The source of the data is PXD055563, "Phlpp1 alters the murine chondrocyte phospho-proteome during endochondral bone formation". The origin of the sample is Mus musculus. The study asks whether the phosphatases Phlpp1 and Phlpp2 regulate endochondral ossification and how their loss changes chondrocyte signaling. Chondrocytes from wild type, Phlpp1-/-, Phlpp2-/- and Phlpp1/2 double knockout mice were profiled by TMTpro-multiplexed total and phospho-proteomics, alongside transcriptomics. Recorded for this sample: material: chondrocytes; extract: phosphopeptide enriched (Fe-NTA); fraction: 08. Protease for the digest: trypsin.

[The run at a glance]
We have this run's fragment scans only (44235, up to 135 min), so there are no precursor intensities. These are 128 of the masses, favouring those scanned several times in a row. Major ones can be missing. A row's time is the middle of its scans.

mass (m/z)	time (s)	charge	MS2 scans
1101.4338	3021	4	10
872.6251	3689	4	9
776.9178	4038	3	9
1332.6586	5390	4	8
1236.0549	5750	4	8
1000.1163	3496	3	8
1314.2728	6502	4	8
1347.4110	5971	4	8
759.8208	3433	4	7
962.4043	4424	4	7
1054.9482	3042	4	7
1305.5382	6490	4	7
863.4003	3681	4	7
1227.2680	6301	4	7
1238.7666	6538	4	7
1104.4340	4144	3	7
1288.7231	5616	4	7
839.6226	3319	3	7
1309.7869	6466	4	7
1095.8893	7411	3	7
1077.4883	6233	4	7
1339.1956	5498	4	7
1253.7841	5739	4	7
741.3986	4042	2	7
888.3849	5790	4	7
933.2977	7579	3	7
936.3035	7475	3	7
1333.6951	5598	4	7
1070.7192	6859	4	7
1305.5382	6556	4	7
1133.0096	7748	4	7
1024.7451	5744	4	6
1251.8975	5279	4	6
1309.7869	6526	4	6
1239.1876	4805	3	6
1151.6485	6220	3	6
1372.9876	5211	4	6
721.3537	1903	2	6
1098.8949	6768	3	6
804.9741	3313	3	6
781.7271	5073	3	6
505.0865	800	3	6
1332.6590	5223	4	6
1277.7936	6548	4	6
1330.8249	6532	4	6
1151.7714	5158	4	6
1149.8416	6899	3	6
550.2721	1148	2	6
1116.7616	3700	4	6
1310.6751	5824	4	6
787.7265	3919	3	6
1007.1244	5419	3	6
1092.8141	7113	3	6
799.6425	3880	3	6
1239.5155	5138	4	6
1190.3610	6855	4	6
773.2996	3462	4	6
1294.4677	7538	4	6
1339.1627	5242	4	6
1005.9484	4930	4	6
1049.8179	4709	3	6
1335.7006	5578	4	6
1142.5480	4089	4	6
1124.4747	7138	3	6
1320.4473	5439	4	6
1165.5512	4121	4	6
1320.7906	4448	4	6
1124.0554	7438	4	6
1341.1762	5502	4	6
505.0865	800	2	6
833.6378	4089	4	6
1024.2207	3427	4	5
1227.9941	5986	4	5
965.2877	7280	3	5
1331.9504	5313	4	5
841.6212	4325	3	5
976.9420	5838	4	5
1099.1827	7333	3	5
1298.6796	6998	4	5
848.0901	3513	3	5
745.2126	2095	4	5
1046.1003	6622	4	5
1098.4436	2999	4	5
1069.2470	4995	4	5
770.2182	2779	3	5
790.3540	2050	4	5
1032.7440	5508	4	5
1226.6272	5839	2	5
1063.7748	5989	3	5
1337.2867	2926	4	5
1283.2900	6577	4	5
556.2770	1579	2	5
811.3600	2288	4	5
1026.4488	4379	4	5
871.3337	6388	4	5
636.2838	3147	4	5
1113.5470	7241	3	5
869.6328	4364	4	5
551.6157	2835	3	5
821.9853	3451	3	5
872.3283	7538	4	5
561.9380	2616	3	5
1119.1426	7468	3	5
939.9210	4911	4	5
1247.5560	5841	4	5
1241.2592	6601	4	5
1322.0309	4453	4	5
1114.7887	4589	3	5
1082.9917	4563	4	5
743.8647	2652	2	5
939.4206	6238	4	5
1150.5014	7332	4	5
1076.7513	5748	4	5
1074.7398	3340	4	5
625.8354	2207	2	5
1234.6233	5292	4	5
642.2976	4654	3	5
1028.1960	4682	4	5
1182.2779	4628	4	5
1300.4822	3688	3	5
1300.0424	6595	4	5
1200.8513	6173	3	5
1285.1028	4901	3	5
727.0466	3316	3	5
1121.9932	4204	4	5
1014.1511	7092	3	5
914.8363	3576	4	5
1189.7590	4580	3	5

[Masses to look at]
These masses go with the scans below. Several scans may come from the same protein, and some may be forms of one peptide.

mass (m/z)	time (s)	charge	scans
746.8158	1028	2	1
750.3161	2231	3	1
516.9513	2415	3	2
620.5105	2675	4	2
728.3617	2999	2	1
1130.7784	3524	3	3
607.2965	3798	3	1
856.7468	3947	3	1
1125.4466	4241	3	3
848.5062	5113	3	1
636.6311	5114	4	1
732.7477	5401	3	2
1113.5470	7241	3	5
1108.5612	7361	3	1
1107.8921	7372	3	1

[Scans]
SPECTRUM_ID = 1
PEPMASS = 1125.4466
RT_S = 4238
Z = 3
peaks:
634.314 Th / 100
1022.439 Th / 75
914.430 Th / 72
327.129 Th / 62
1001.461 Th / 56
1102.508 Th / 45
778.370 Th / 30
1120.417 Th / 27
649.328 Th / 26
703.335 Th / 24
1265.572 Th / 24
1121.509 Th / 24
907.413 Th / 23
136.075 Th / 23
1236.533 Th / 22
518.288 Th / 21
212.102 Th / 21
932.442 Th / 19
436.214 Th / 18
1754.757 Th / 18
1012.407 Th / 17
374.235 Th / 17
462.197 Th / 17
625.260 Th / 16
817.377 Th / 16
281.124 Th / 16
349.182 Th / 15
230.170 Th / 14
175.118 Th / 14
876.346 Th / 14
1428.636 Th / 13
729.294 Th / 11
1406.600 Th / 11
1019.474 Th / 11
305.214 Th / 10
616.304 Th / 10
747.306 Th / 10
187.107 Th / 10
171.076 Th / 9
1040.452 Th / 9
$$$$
Fragment annotation:
175.118 → y1
349.182 → y3
436.214 → y4
634.314 → y6
1012.407 → y9
747.306 → b4
876.346 → b5
1120.417 → b7
616.304 → y6-H2O
703.335 → y7-H3PO4
817.377 → y8-H3PO4
914.430 → y9-H3PO4
1001.461 → y10-H3PO4
1102.508 → y11-H3PO4
1265.572 → y12-H3PO4
1428.636 → y13-H3PO4
1754.757 → y17-H3PO4
518.288 → b3-H3PO4
649.328 → b4-H3PO4
729.294 → b4-H2O
778.370 → b5-H3PO4
907.413 → b6-H3PO4
1022.439 → b7-H3PO4
1121.509 → b8-H3PO4
1236.533 → b9-H3PO4
212.102 → int(PN)
327.129 → int(PGGD)
136.075 → immonium Y
305.214 → whole tag
Best candidate: (tmtpro)-S(ph)GSMEEDVDTSPGGDYYTSPNS(ph)PTSSSR [medium]; else (tmtpro)-SGS(ph)MEEDVDTSPGGDYYTSPNS(ph)PTSSSR [very low]
Same sequence; the site is what is uncertain.
Protein: Nuclear factor 1 C-type (Nfic, P70255)

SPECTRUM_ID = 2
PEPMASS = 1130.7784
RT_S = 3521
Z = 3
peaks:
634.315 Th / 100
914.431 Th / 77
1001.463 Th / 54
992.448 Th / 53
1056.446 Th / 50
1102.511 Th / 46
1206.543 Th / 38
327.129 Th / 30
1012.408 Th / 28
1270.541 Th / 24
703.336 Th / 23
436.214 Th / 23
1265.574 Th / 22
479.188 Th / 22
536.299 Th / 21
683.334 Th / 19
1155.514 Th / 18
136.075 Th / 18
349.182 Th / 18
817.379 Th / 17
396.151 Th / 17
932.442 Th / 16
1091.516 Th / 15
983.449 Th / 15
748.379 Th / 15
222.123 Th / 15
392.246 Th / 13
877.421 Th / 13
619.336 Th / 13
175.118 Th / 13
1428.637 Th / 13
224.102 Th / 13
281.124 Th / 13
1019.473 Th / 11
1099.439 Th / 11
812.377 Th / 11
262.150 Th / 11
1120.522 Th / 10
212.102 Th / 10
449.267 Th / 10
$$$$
Fragment annotation:
175.118 → y1
262.150 → y2
349.182 → y3
436.214 → y4
634.315 → y6
1012.408 → y9
1099.439 → y10
392.246 → b1
449.267 → b2
536.299 → b3
683.334 → b4
812.377 → b5
1056.446 → b7
1155.514 → b8
1270.541 → b9
703.336 → y7-H3PO4
817.379 → y8-H3PO4
914.431 → y9-H3PO4
1001.463 → y10-H3PO4
1102.511 → y11-H3PO4
1265.574 → y12-H3PO4
1428.637 → y13-H3PO4
619.336 → b4-CH4SO
748.379 → b5-CH4SO
877.421 → b6-CH4SO
992.448 → b7-CH4SO
1091.516 → b8-CH4SO
1206.543 → b9-CH4SO
212.102 → int(PN)
327.129 → int(PGGD)
136.075 → immonium Y
Best candidate: (tmtpro)-SGSM(ox)EEDVDTS(ph)PGGDYYTSPNS(ph)PTSSSR [fairly high]; else (tmtpro)-SGSM(ox)EEDVDT(ph)SPGGDYYTSPNS(ph)PTSSSR [very low]
Same sequence; the site is what is uncertain.
Protein: Nuclear factor 1 C-type (Nfic, P70255)

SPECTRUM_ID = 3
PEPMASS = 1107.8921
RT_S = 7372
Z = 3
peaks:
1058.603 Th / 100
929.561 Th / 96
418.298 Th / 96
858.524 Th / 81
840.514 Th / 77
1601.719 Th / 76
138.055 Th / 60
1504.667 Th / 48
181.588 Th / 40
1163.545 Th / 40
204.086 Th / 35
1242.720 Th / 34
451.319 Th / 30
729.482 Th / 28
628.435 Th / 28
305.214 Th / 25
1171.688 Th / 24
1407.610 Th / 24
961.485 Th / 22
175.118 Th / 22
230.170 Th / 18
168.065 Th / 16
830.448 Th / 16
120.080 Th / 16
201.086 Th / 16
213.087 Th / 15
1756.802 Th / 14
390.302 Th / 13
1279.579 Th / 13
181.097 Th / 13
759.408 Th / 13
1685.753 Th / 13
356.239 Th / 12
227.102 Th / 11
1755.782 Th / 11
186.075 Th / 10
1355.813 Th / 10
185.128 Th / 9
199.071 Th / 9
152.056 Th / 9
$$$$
Fragment annotation:
175.118 → y1
759.408 → y6
830.448 → y7
961.485 → y8
1163.545 → y10
1407.610 → y12
1504.667 → y13
1601.719 → y14
418.298 → b1
628.435 → b3
729.482 → b4
858.524 → b5
929.561 → b6
1058.603 → b7
1171.688 → b8
1242.720 → b9
1355.813 → b10
1755.782 → y16-H3PO4
840.514 → b5-H2O
390.302 → a1
185.128 → int(LA)
201.086 → int(EA)
227.102 → int(PE)
305.214 → whole tag
Best candidate: (tmtpro)-LPLTEAELALIAT(ph)PPEDSDMASLQQQR [high]
Protein: Perilipin-3 (Plin3, Q9DBG5)

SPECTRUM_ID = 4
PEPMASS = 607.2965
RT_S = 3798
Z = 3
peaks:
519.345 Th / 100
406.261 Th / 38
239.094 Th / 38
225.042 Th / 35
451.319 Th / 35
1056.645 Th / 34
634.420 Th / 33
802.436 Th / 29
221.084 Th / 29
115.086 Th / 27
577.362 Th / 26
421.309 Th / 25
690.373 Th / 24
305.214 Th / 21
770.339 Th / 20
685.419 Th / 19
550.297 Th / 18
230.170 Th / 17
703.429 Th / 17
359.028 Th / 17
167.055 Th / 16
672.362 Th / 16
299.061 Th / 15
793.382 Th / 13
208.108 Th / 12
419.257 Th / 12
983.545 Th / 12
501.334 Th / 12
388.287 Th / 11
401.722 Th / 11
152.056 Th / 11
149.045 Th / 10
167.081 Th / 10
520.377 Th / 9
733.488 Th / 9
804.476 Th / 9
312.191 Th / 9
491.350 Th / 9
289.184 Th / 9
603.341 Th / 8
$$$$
Fragment annotation:
451.319 → y1
406.261 → b1
519.345 → b2
703.429 → b4
804.476 → b5
577.362 → y3-H3PO4
289.184 → y3-H3PO4^2
501.334 → b2-H2O
685.419 → b4-H2O
491.350 → a2
305.214 → whole tag
Best candidate: (tmtpro)-TLPSTSSS(ph)GS(ph)K(tmtpro) [low]; else (tmtpro)-TLPSTS(ph)SSGS(ph)K(tmtpro) [very low]; else (tmtpro)-TLPSTSS(ph)SGS(ph)K(tmtpro) [very low]
Same sequence; the site is what is uncertain.
Protein: Nuclear factor 1 C-type (Nfic, P70255)

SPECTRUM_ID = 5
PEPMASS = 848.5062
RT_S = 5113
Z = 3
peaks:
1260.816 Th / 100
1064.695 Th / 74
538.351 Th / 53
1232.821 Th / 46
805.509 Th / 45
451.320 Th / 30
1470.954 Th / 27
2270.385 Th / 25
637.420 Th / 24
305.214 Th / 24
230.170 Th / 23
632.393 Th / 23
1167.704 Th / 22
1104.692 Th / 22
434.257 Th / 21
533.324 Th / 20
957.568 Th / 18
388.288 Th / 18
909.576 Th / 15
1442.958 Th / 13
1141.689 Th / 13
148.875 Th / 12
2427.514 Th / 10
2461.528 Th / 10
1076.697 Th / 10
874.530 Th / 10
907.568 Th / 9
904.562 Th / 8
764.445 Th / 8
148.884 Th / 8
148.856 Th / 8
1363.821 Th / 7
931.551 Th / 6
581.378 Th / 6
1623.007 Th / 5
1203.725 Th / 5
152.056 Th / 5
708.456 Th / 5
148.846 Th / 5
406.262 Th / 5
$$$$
Fragment annotation:
451.320 → y1
538.351 → y2
637.420 → y3
708.456 → y4
805.509 → y5
434.257 → b1
533.324 → b2
632.393 → b3
1064.695 → b4
581.378 → b5^2
1260.816 → b6
1470.954 → b8
874.530 → y6-H3PO4
907.568 → y12-H3PO4^2
406.262 → a1
1232.821 → a6
1442.958 → a8
305.214 → whole tag
Best candidate: (tmtpro)-EVVK(tmtpro)PVPITS(ph)PAVSK(tmtpro) [fairly high]
Protein: PDZ and LIM domain protein 5 (Pdlim5, Q8CI51)

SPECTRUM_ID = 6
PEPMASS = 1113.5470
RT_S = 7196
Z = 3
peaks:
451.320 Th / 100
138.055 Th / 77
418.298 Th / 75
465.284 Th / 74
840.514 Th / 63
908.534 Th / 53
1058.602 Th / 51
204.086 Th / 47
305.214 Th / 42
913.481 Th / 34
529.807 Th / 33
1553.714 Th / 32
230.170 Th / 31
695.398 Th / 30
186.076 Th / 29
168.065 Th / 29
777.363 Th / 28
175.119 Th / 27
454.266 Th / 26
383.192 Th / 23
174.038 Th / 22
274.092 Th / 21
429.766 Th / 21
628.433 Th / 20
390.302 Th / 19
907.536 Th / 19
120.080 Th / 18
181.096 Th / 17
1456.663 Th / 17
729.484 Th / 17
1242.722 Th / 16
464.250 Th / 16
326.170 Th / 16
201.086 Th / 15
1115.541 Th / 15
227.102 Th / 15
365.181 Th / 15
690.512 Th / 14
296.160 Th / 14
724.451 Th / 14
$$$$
Fragment annotation:
175.119 → y1
418.298 → b1
628.433 → b3
729.484 → b4
1058.602 → b7
1242.722 → b9
840.514 → b5-H2O
390.302 → a1
305.214 → whole tag
Best candidate: (tmtpro)-LPLTEAELALIAT(ph)PPEDSDM(ox)ASLQQQ(deam)R [very low]; else (tmtpro)-LPLTEAELALIAT(ph)PPEDSDM(ox)ASLQQ(deam)QR [very low]; else (tmtpro)-LPLTEAELALIAT(ph)PPEDSDM(ox)ASLQ(deam)QQR [very low]; else (tmtpro)-LPLTEAELALIATPPEDS(ph)DM(ox)ASLQQQR via the M+1 peak [very low]
Protein: Perilipin-3 (Plin3, Q9DBG5), if the peptide is right

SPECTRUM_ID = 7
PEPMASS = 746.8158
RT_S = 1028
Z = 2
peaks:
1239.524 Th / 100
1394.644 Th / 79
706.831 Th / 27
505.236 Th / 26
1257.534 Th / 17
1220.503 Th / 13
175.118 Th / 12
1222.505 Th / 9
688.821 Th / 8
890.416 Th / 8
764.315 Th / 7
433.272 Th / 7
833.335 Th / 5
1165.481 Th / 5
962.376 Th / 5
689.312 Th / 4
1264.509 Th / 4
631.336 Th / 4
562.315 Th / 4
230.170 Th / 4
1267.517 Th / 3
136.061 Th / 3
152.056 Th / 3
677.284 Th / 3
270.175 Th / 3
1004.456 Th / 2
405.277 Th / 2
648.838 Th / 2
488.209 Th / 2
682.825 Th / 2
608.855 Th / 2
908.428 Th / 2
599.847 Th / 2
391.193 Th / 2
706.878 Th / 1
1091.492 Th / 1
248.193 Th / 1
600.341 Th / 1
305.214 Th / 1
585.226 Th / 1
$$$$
Fragment annotation:
175.118 → y1
391.193 → y3
505.236 → y4
677.284 → y6
764.315 → y7
433.272 → b1
562.315 → b2
488.209 → y4-NH3
833.335 → y8-H3PO4
962.376 → y9-H3PO4
631.336 → b3-H3PO4
890.416 → b6-H3PO4
1004.456 → b7-H3PO4
1091.492 → b8-H3PO4
405.277 → a1
305.214 → whole tag
Best candidate: (tmtpro)-QES(ph)SGDNSER [high]
Protein: Protein prune homolog 2 (Prune2, Q52KR3)

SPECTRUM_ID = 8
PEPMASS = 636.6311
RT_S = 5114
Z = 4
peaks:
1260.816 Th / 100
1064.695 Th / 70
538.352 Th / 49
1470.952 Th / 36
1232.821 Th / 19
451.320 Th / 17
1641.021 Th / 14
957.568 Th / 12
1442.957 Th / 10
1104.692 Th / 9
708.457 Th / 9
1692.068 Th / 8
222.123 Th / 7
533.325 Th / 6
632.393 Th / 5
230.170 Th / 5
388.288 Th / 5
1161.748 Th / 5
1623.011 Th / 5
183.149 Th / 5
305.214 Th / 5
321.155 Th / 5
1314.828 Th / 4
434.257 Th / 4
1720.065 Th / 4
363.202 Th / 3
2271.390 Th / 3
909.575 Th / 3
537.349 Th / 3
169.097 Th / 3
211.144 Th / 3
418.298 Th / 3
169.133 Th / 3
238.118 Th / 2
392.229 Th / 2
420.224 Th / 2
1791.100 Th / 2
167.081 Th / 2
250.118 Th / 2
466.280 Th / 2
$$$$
The same neutral mass as scan 5, at another charge and at about the same time. The peaks in common include scan 5's b2, b3, b4, b6, b8, y1, y2 and y4.
Fragment annotation:
451.320 → y1
538.352 → y2
708.457 → y4
434.257 → b1
533.325 → b2
632.393 → b3
1064.695 → b4
1161.748 → b5
1260.816 → b6
1470.952 → b8
1641.021 → b10-H3PO4
1232.821 → a6
1442.957 → a8
169.097 → int(PA)
183.149 → int(PI-CO)
211.144 → int(PI)
305.214 → whole tag
Best candidate: (tmtpro)-EVVK(tmtpro)PVPITS(ph)PAVSK(tmtpro) [fairly high]; else (tmtpro)-EVVK(tmtpro)PVPIT(ph)SPAVSK(tmtpro) [very low]
Same sequence; the site is what is uncertain.
Protein: PDZ and LIM domain protein 5 (Pdlim5, Q8CI51)

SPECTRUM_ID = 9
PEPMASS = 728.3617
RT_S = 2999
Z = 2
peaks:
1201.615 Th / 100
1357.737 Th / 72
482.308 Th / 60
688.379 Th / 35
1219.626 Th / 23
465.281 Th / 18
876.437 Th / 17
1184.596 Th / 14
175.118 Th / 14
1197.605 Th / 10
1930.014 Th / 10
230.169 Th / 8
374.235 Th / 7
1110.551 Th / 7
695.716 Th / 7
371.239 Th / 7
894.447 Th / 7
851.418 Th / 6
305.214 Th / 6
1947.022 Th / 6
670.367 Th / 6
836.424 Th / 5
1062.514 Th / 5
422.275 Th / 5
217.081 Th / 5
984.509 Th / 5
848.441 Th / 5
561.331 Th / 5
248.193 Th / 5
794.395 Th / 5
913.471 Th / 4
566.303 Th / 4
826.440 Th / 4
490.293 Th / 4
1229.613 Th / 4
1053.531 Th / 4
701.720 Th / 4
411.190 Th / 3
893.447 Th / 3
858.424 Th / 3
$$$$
Fragment annotation:
175.118 → y1
482.308 → y4
826.440 → y8
913.471 → y9
984.509 → y10
465.281 → y4-NH3
876.437 → b7-H3PO4
305.214 → whole tag
Best candidate: (tmtpro)-S(ph)ASGASEPPLR [high]
Protein: UPF0488 protein C8orf33 homolog (Q3U6N9)

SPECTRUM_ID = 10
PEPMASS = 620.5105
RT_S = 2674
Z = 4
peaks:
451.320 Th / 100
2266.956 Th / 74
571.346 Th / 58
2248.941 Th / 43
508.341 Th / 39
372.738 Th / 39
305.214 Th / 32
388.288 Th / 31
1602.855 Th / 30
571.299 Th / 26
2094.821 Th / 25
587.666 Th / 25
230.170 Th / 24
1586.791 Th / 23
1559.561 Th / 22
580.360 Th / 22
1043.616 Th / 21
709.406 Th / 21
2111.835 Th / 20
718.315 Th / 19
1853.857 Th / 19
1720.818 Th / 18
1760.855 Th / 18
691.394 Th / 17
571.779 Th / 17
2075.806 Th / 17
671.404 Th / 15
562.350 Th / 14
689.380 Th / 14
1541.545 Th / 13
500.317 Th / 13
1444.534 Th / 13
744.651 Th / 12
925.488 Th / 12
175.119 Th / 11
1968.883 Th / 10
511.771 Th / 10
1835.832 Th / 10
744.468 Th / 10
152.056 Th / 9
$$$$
Fragment annotation: none made
Best candidate: none found

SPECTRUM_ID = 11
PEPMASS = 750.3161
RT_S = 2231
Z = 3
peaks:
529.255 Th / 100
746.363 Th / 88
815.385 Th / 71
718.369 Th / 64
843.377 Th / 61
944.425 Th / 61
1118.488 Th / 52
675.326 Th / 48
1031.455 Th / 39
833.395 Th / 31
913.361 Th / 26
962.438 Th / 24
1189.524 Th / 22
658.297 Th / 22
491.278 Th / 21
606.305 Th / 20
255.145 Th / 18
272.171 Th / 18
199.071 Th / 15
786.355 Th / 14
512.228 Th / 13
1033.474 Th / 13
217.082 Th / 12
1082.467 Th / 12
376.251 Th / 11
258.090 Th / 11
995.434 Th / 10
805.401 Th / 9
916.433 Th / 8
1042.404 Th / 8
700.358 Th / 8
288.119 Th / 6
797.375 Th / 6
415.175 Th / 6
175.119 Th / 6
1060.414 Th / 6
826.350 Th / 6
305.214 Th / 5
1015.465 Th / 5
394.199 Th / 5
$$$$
Fragment annotation:
175.119 → y1
272.171 → y2
529.255 → y4
658.297 → y5
786.355 → y6
843.377 → y7
944.425 → y8
1031.455 → y9
1118.488 → y10
1189.524 → y11
376.251 → b1
491.278 → b2
606.305 → b3
1060.414 → b7
255.145 → y2-NH3
415.175 → y3-NH3
512.228 → y4-NH3
826.350 → y7-NH3
675.326 → b4-H3PO4
746.363 → b5-H3PO4
833.395 → b6-H3PO4
913.361 → b6-H2O
962.438 → b7-H3PO4
1042.404 → b7-H2O
1033.474 → b8-H3PO4
199.071 → int(SE-H2O)
217.082 → int(SE)
258.090 → int(PC(cam))
288.119 → int(ASE)
305.214 → whole tag
Best candidate: (tmtpro)-ADDS(ph)ASEASSTGQEPC(cam)PR [high]
Protein: Kelch domain-containing protein 4 (Klhdc4, Q921I2)

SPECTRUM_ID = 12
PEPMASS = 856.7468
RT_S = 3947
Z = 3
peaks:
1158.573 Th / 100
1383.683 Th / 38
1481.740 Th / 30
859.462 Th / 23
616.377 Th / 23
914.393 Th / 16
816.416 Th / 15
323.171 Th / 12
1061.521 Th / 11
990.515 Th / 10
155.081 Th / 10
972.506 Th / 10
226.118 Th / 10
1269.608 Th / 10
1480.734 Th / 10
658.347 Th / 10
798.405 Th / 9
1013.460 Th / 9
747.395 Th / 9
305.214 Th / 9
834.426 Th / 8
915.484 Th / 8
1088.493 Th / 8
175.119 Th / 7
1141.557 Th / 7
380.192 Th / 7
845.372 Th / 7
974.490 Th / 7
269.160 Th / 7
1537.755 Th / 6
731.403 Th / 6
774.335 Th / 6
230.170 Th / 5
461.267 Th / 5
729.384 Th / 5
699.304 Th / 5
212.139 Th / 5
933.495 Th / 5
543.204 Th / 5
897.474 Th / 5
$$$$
Fragment annotation:
175.119 → y1
616.377 → y5
731.403 → y6
859.462 → y7
974.490 → y8
1061.521 → y9
1158.573 → y10
1383.683 → y12
1480.734 → y13
1537.755 → y14
774.335 → b5
845.372 → b6
1088.493 → b9
1269.608 → y11-NH3
461.267 → b2-H3PO4
699.304 → b4-H2O
747.395 → b6-H3PO4
834.426 → b7-H3PO4
914.393 → b7-H2O
933.495 → b8-H3PO4
1013.460 → b8-H2O
990.515 → b9-H3PO4
155.081 → int(GP)
226.118 → int(PQ)
323.171 → int(PPQ)
380.192 → int(GPPQ)
543.204 → int(PSDQD)
305.214 → whole tag
Best candidate: (tmtpro)-SS(ph)GTGASVGPPQPSDQDTLVQR [low]; else (tmtpro)-S(ph)SGTGASVGPPQPSDQDTLVQR [low]
Same sequence; the site is what is uncertain.
Protein: PDZ and LIM domain protein 5 (Pdlim5, Q8CI51)

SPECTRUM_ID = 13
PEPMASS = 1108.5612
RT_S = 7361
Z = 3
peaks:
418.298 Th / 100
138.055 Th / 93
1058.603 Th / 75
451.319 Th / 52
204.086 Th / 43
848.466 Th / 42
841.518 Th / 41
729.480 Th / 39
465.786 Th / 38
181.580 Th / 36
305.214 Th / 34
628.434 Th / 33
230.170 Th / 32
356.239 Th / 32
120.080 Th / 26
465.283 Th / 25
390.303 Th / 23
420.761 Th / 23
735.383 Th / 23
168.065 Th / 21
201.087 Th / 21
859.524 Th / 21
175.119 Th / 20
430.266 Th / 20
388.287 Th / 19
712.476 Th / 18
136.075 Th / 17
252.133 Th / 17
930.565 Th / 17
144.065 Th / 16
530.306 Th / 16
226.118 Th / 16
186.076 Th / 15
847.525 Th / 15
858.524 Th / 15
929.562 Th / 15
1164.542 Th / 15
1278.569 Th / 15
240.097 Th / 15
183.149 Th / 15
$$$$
Fragment annotation:
175.119 → y1
1278.569 → y11
418.298 → b1
628.434 → b3
729.480 → b4
858.524 → b5
929.562 → b6
1058.603 → b7
390.303 → a1
305.214 → whole tag
859.524 → b5 M+1
930.565 → b6 M+1
Best candidate: (tmtpro)-LPLTEAELALIAT(ph)PPEDSDMASLQQQR via the M+2 peak [medium]; else (tmtpro)-LPLTEAELALIATPPEDS(ph)DMASLQQQR via the M+2 peak [very low]
Same sequence; the site is what is uncertain.
Protein: Perilipin-3 (Plin3, Q9DBG5)

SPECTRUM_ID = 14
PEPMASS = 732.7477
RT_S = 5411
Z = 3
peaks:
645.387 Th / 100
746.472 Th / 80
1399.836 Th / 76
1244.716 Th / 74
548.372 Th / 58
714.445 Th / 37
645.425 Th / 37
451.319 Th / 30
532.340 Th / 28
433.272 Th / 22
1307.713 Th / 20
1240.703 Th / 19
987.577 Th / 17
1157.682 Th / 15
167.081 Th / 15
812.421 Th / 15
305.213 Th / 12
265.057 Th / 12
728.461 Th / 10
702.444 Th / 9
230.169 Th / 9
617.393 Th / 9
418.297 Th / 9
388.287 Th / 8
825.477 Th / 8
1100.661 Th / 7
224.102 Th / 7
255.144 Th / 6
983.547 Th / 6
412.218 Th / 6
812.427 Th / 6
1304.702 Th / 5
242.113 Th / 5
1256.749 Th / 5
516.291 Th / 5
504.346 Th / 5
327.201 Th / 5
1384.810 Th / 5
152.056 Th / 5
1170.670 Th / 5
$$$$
Fragment annotation:
451.319 → y1
548.372 → y2
812.421 → y4
433.272 → b1
532.340 → b2
645.425 → b3
746.472 → b4
987.577 → b7
1100.661 → b8
1157.682 → b9
1256.749 → b10
1384.810 → b11
617.393 → y3-H3PO4
714.445 → y4-H3PO4
728.461 → b4-H2O
504.346 → a2
224.102 → int(PSG-H2O)
242.113 → int(PSG)
265.057 → int(PS(ph))
327.201 → int(GLGV)
412.218 → int(PSGLG)
305.213 → whole tag
Best candidate: (tmtpro)-QVLTPSGLGVQPS(ph)PK(tmtpro) [high]
Protein: Kelch domain-containing protein 4 (Klhdc4, Q921I2)

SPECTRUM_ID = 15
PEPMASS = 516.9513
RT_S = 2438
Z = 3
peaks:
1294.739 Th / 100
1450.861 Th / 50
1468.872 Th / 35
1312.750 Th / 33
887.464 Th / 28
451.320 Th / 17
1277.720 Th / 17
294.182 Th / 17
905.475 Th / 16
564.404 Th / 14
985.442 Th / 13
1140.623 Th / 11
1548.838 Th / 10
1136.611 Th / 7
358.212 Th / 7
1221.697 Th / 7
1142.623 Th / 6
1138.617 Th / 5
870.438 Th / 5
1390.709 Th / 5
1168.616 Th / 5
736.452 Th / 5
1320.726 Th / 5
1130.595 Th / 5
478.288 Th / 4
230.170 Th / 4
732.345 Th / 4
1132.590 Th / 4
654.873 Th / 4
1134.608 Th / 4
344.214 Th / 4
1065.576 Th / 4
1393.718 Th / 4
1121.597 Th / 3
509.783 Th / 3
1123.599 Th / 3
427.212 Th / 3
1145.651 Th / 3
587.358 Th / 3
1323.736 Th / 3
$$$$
Fragment annotation:
451.320 → y1
564.404 → y2
736.452 → y4
985.442 → b6
587.358 → b3-H3PO4
294.182 → b3-H3PO4^2
358.212 → b4-H3PO4^2
887.464 → b6-H3PO4
1548.838 → prec
Best candidate: (tmtpro)-RGS(ph)QGDIK(tmtpro) [high]
Protein: PDZ and LIM domain protein 5 (Pdlim5, Q8CI51)

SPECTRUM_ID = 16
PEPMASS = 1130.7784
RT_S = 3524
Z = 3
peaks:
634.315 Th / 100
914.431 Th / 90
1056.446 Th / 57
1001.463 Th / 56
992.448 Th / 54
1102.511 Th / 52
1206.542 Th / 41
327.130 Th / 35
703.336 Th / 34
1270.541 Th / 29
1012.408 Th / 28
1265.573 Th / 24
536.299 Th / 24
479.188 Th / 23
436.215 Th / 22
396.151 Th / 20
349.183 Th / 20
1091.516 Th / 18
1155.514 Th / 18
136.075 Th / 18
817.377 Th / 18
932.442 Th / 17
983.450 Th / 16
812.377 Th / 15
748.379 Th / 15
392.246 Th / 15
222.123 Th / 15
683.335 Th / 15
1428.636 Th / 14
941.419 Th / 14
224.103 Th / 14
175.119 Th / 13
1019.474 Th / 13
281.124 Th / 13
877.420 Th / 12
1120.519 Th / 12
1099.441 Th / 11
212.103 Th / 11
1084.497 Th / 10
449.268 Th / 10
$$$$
The same precursor as scan 2 and at about the same time. The peaks in common include that scan's b8, b9, y1, y3, y4, y6, y9 and y10.
Fragment annotation:
175.119 → y1
349.183 → y3
436.215 → y4
634.315 → y6
1012.408 → y9
1099.441 → y10
392.246 → b1
449.268 → b2
536.299 → b3
683.335 → b4
812.377 → b5
941.419 → b6
1056.446 → b7
1155.514 → b8
1270.541 → b9
703.336 → y7-H3PO4
817.377 → y8-H3PO4
914.431 → y9-H3PO4
1001.463 → y10-H3PO4
1102.511 → y11-H3PO4
1265.573 → y12-H3PO4
1428.636 → y13-H3PO4
748.379 → b5-CH4SO
877.420 → b6-CH4SO
992.448 → b7-CH4SO
1091.516 → b8-CH4SO
1206.542 → b9-CH4SO
212.103 → int(PN)
327.130 → int(PGGD)
136.075 → immonium Y
Best candidate: (tmtpro)-SGSM(ox)EEDVDTS(ph)PGGDYYTSPNS(ph)PTSSSR [fairly high]; else (tmtpro)-SGSM(ox)EEDVDT(ph)SPGGDYYTSPNS(ph)PTSSSR [very low]
Same sequence; the site is what is uncertain.
Protein: Nuclear factor 1 C-type (Nfic, P70255)

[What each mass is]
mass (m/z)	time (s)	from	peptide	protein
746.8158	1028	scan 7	(tmtpro)-QES(ph)SGDNSER	Prune2
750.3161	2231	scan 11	(tmtpro)-ADDS(ph)ASEASSTGQEPC(cam)PR	Klhdc4
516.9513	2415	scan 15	(tmtpro)-RGS(ph)QGDIK(tmtpro)	Pdlim5
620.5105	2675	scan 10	unknown	-
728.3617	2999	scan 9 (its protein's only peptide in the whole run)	(tmtpro)-S(ph)ASGASEPPLR	UPF0488 protein C8orf33 homolog (Q3U6N9) (rests on one peptide)
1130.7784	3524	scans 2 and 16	(tmtpro)-SGSM(ox)EEDVDTS(ph)PGGDYYTSPNS(ph)PTSSSR (site uncertain)	Nfic
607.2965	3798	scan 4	(tmtpro)-TLPSTSSS(ph)GS(ph)K(tmtpro) (site uncertain)	Nfic
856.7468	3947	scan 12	(tmtpro)-SS(ph)GTGASVGPPQPSDQDTLVQR (site uncertain)	Pdlim5
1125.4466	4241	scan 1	(tmtpro)-S(ph)GSMEEDVDTSPGGDYYTSPNS(ph)PTSSSR (site uncertain)	Nfic
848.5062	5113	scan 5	(tmtpro)-EVVK(tmtpro)PVPITS(ph)PAVSK(tmtpro)	Pdlim5
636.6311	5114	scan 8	(tmtpro)-EVVK(tmtpro)PVPITS(ph)PAVSK(tmtpro) (site uncertain)	Pdlim5
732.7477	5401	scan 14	(tmtpro)-QVLTPSGLGVQPS(ph)PK(tmtpro)	Klhdc4
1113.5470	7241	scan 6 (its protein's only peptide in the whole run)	(tmtpro)-LPLTEAELALIAT(ph)PPEDSDM(ox)ASLQQQ(deam)R (only a guess)	Plin3, if the peptide is right (rests on one peptide)
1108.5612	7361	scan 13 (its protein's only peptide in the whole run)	(tmtpro)-LPLTEAELALIAT(ph)PPEDSDMASLQQQR via the M+2 peak (site uncertain)	Plin3 (rests on one peptide)
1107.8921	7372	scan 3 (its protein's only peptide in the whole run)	(tmtpro)-LPLTEAELALIAT(ph)PPEDSDMASLQQQR	Plin3 (rests on one peptide)

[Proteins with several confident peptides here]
- Scans 1, 2, 4 and 16: 2 peptides of Nuclear factor 1 C-type (Nfic, P70255). These scans cover residues 270-280 and 284-311 of its 439 residues.
- Scans 5, 8, 12 and 15: 3 peptides of PDZ and LIM domain protein 5 (Pdlim5, Q8CI51). These scans cover residues 102-116, 226-233 and 381-402 of its 591 residues.
- Scans 11 and 14: 2 peptides of Kelch domain-containing protein 4 (Klhdc4, Q921I2). These scans cover residues 400-432 of its 584 residues.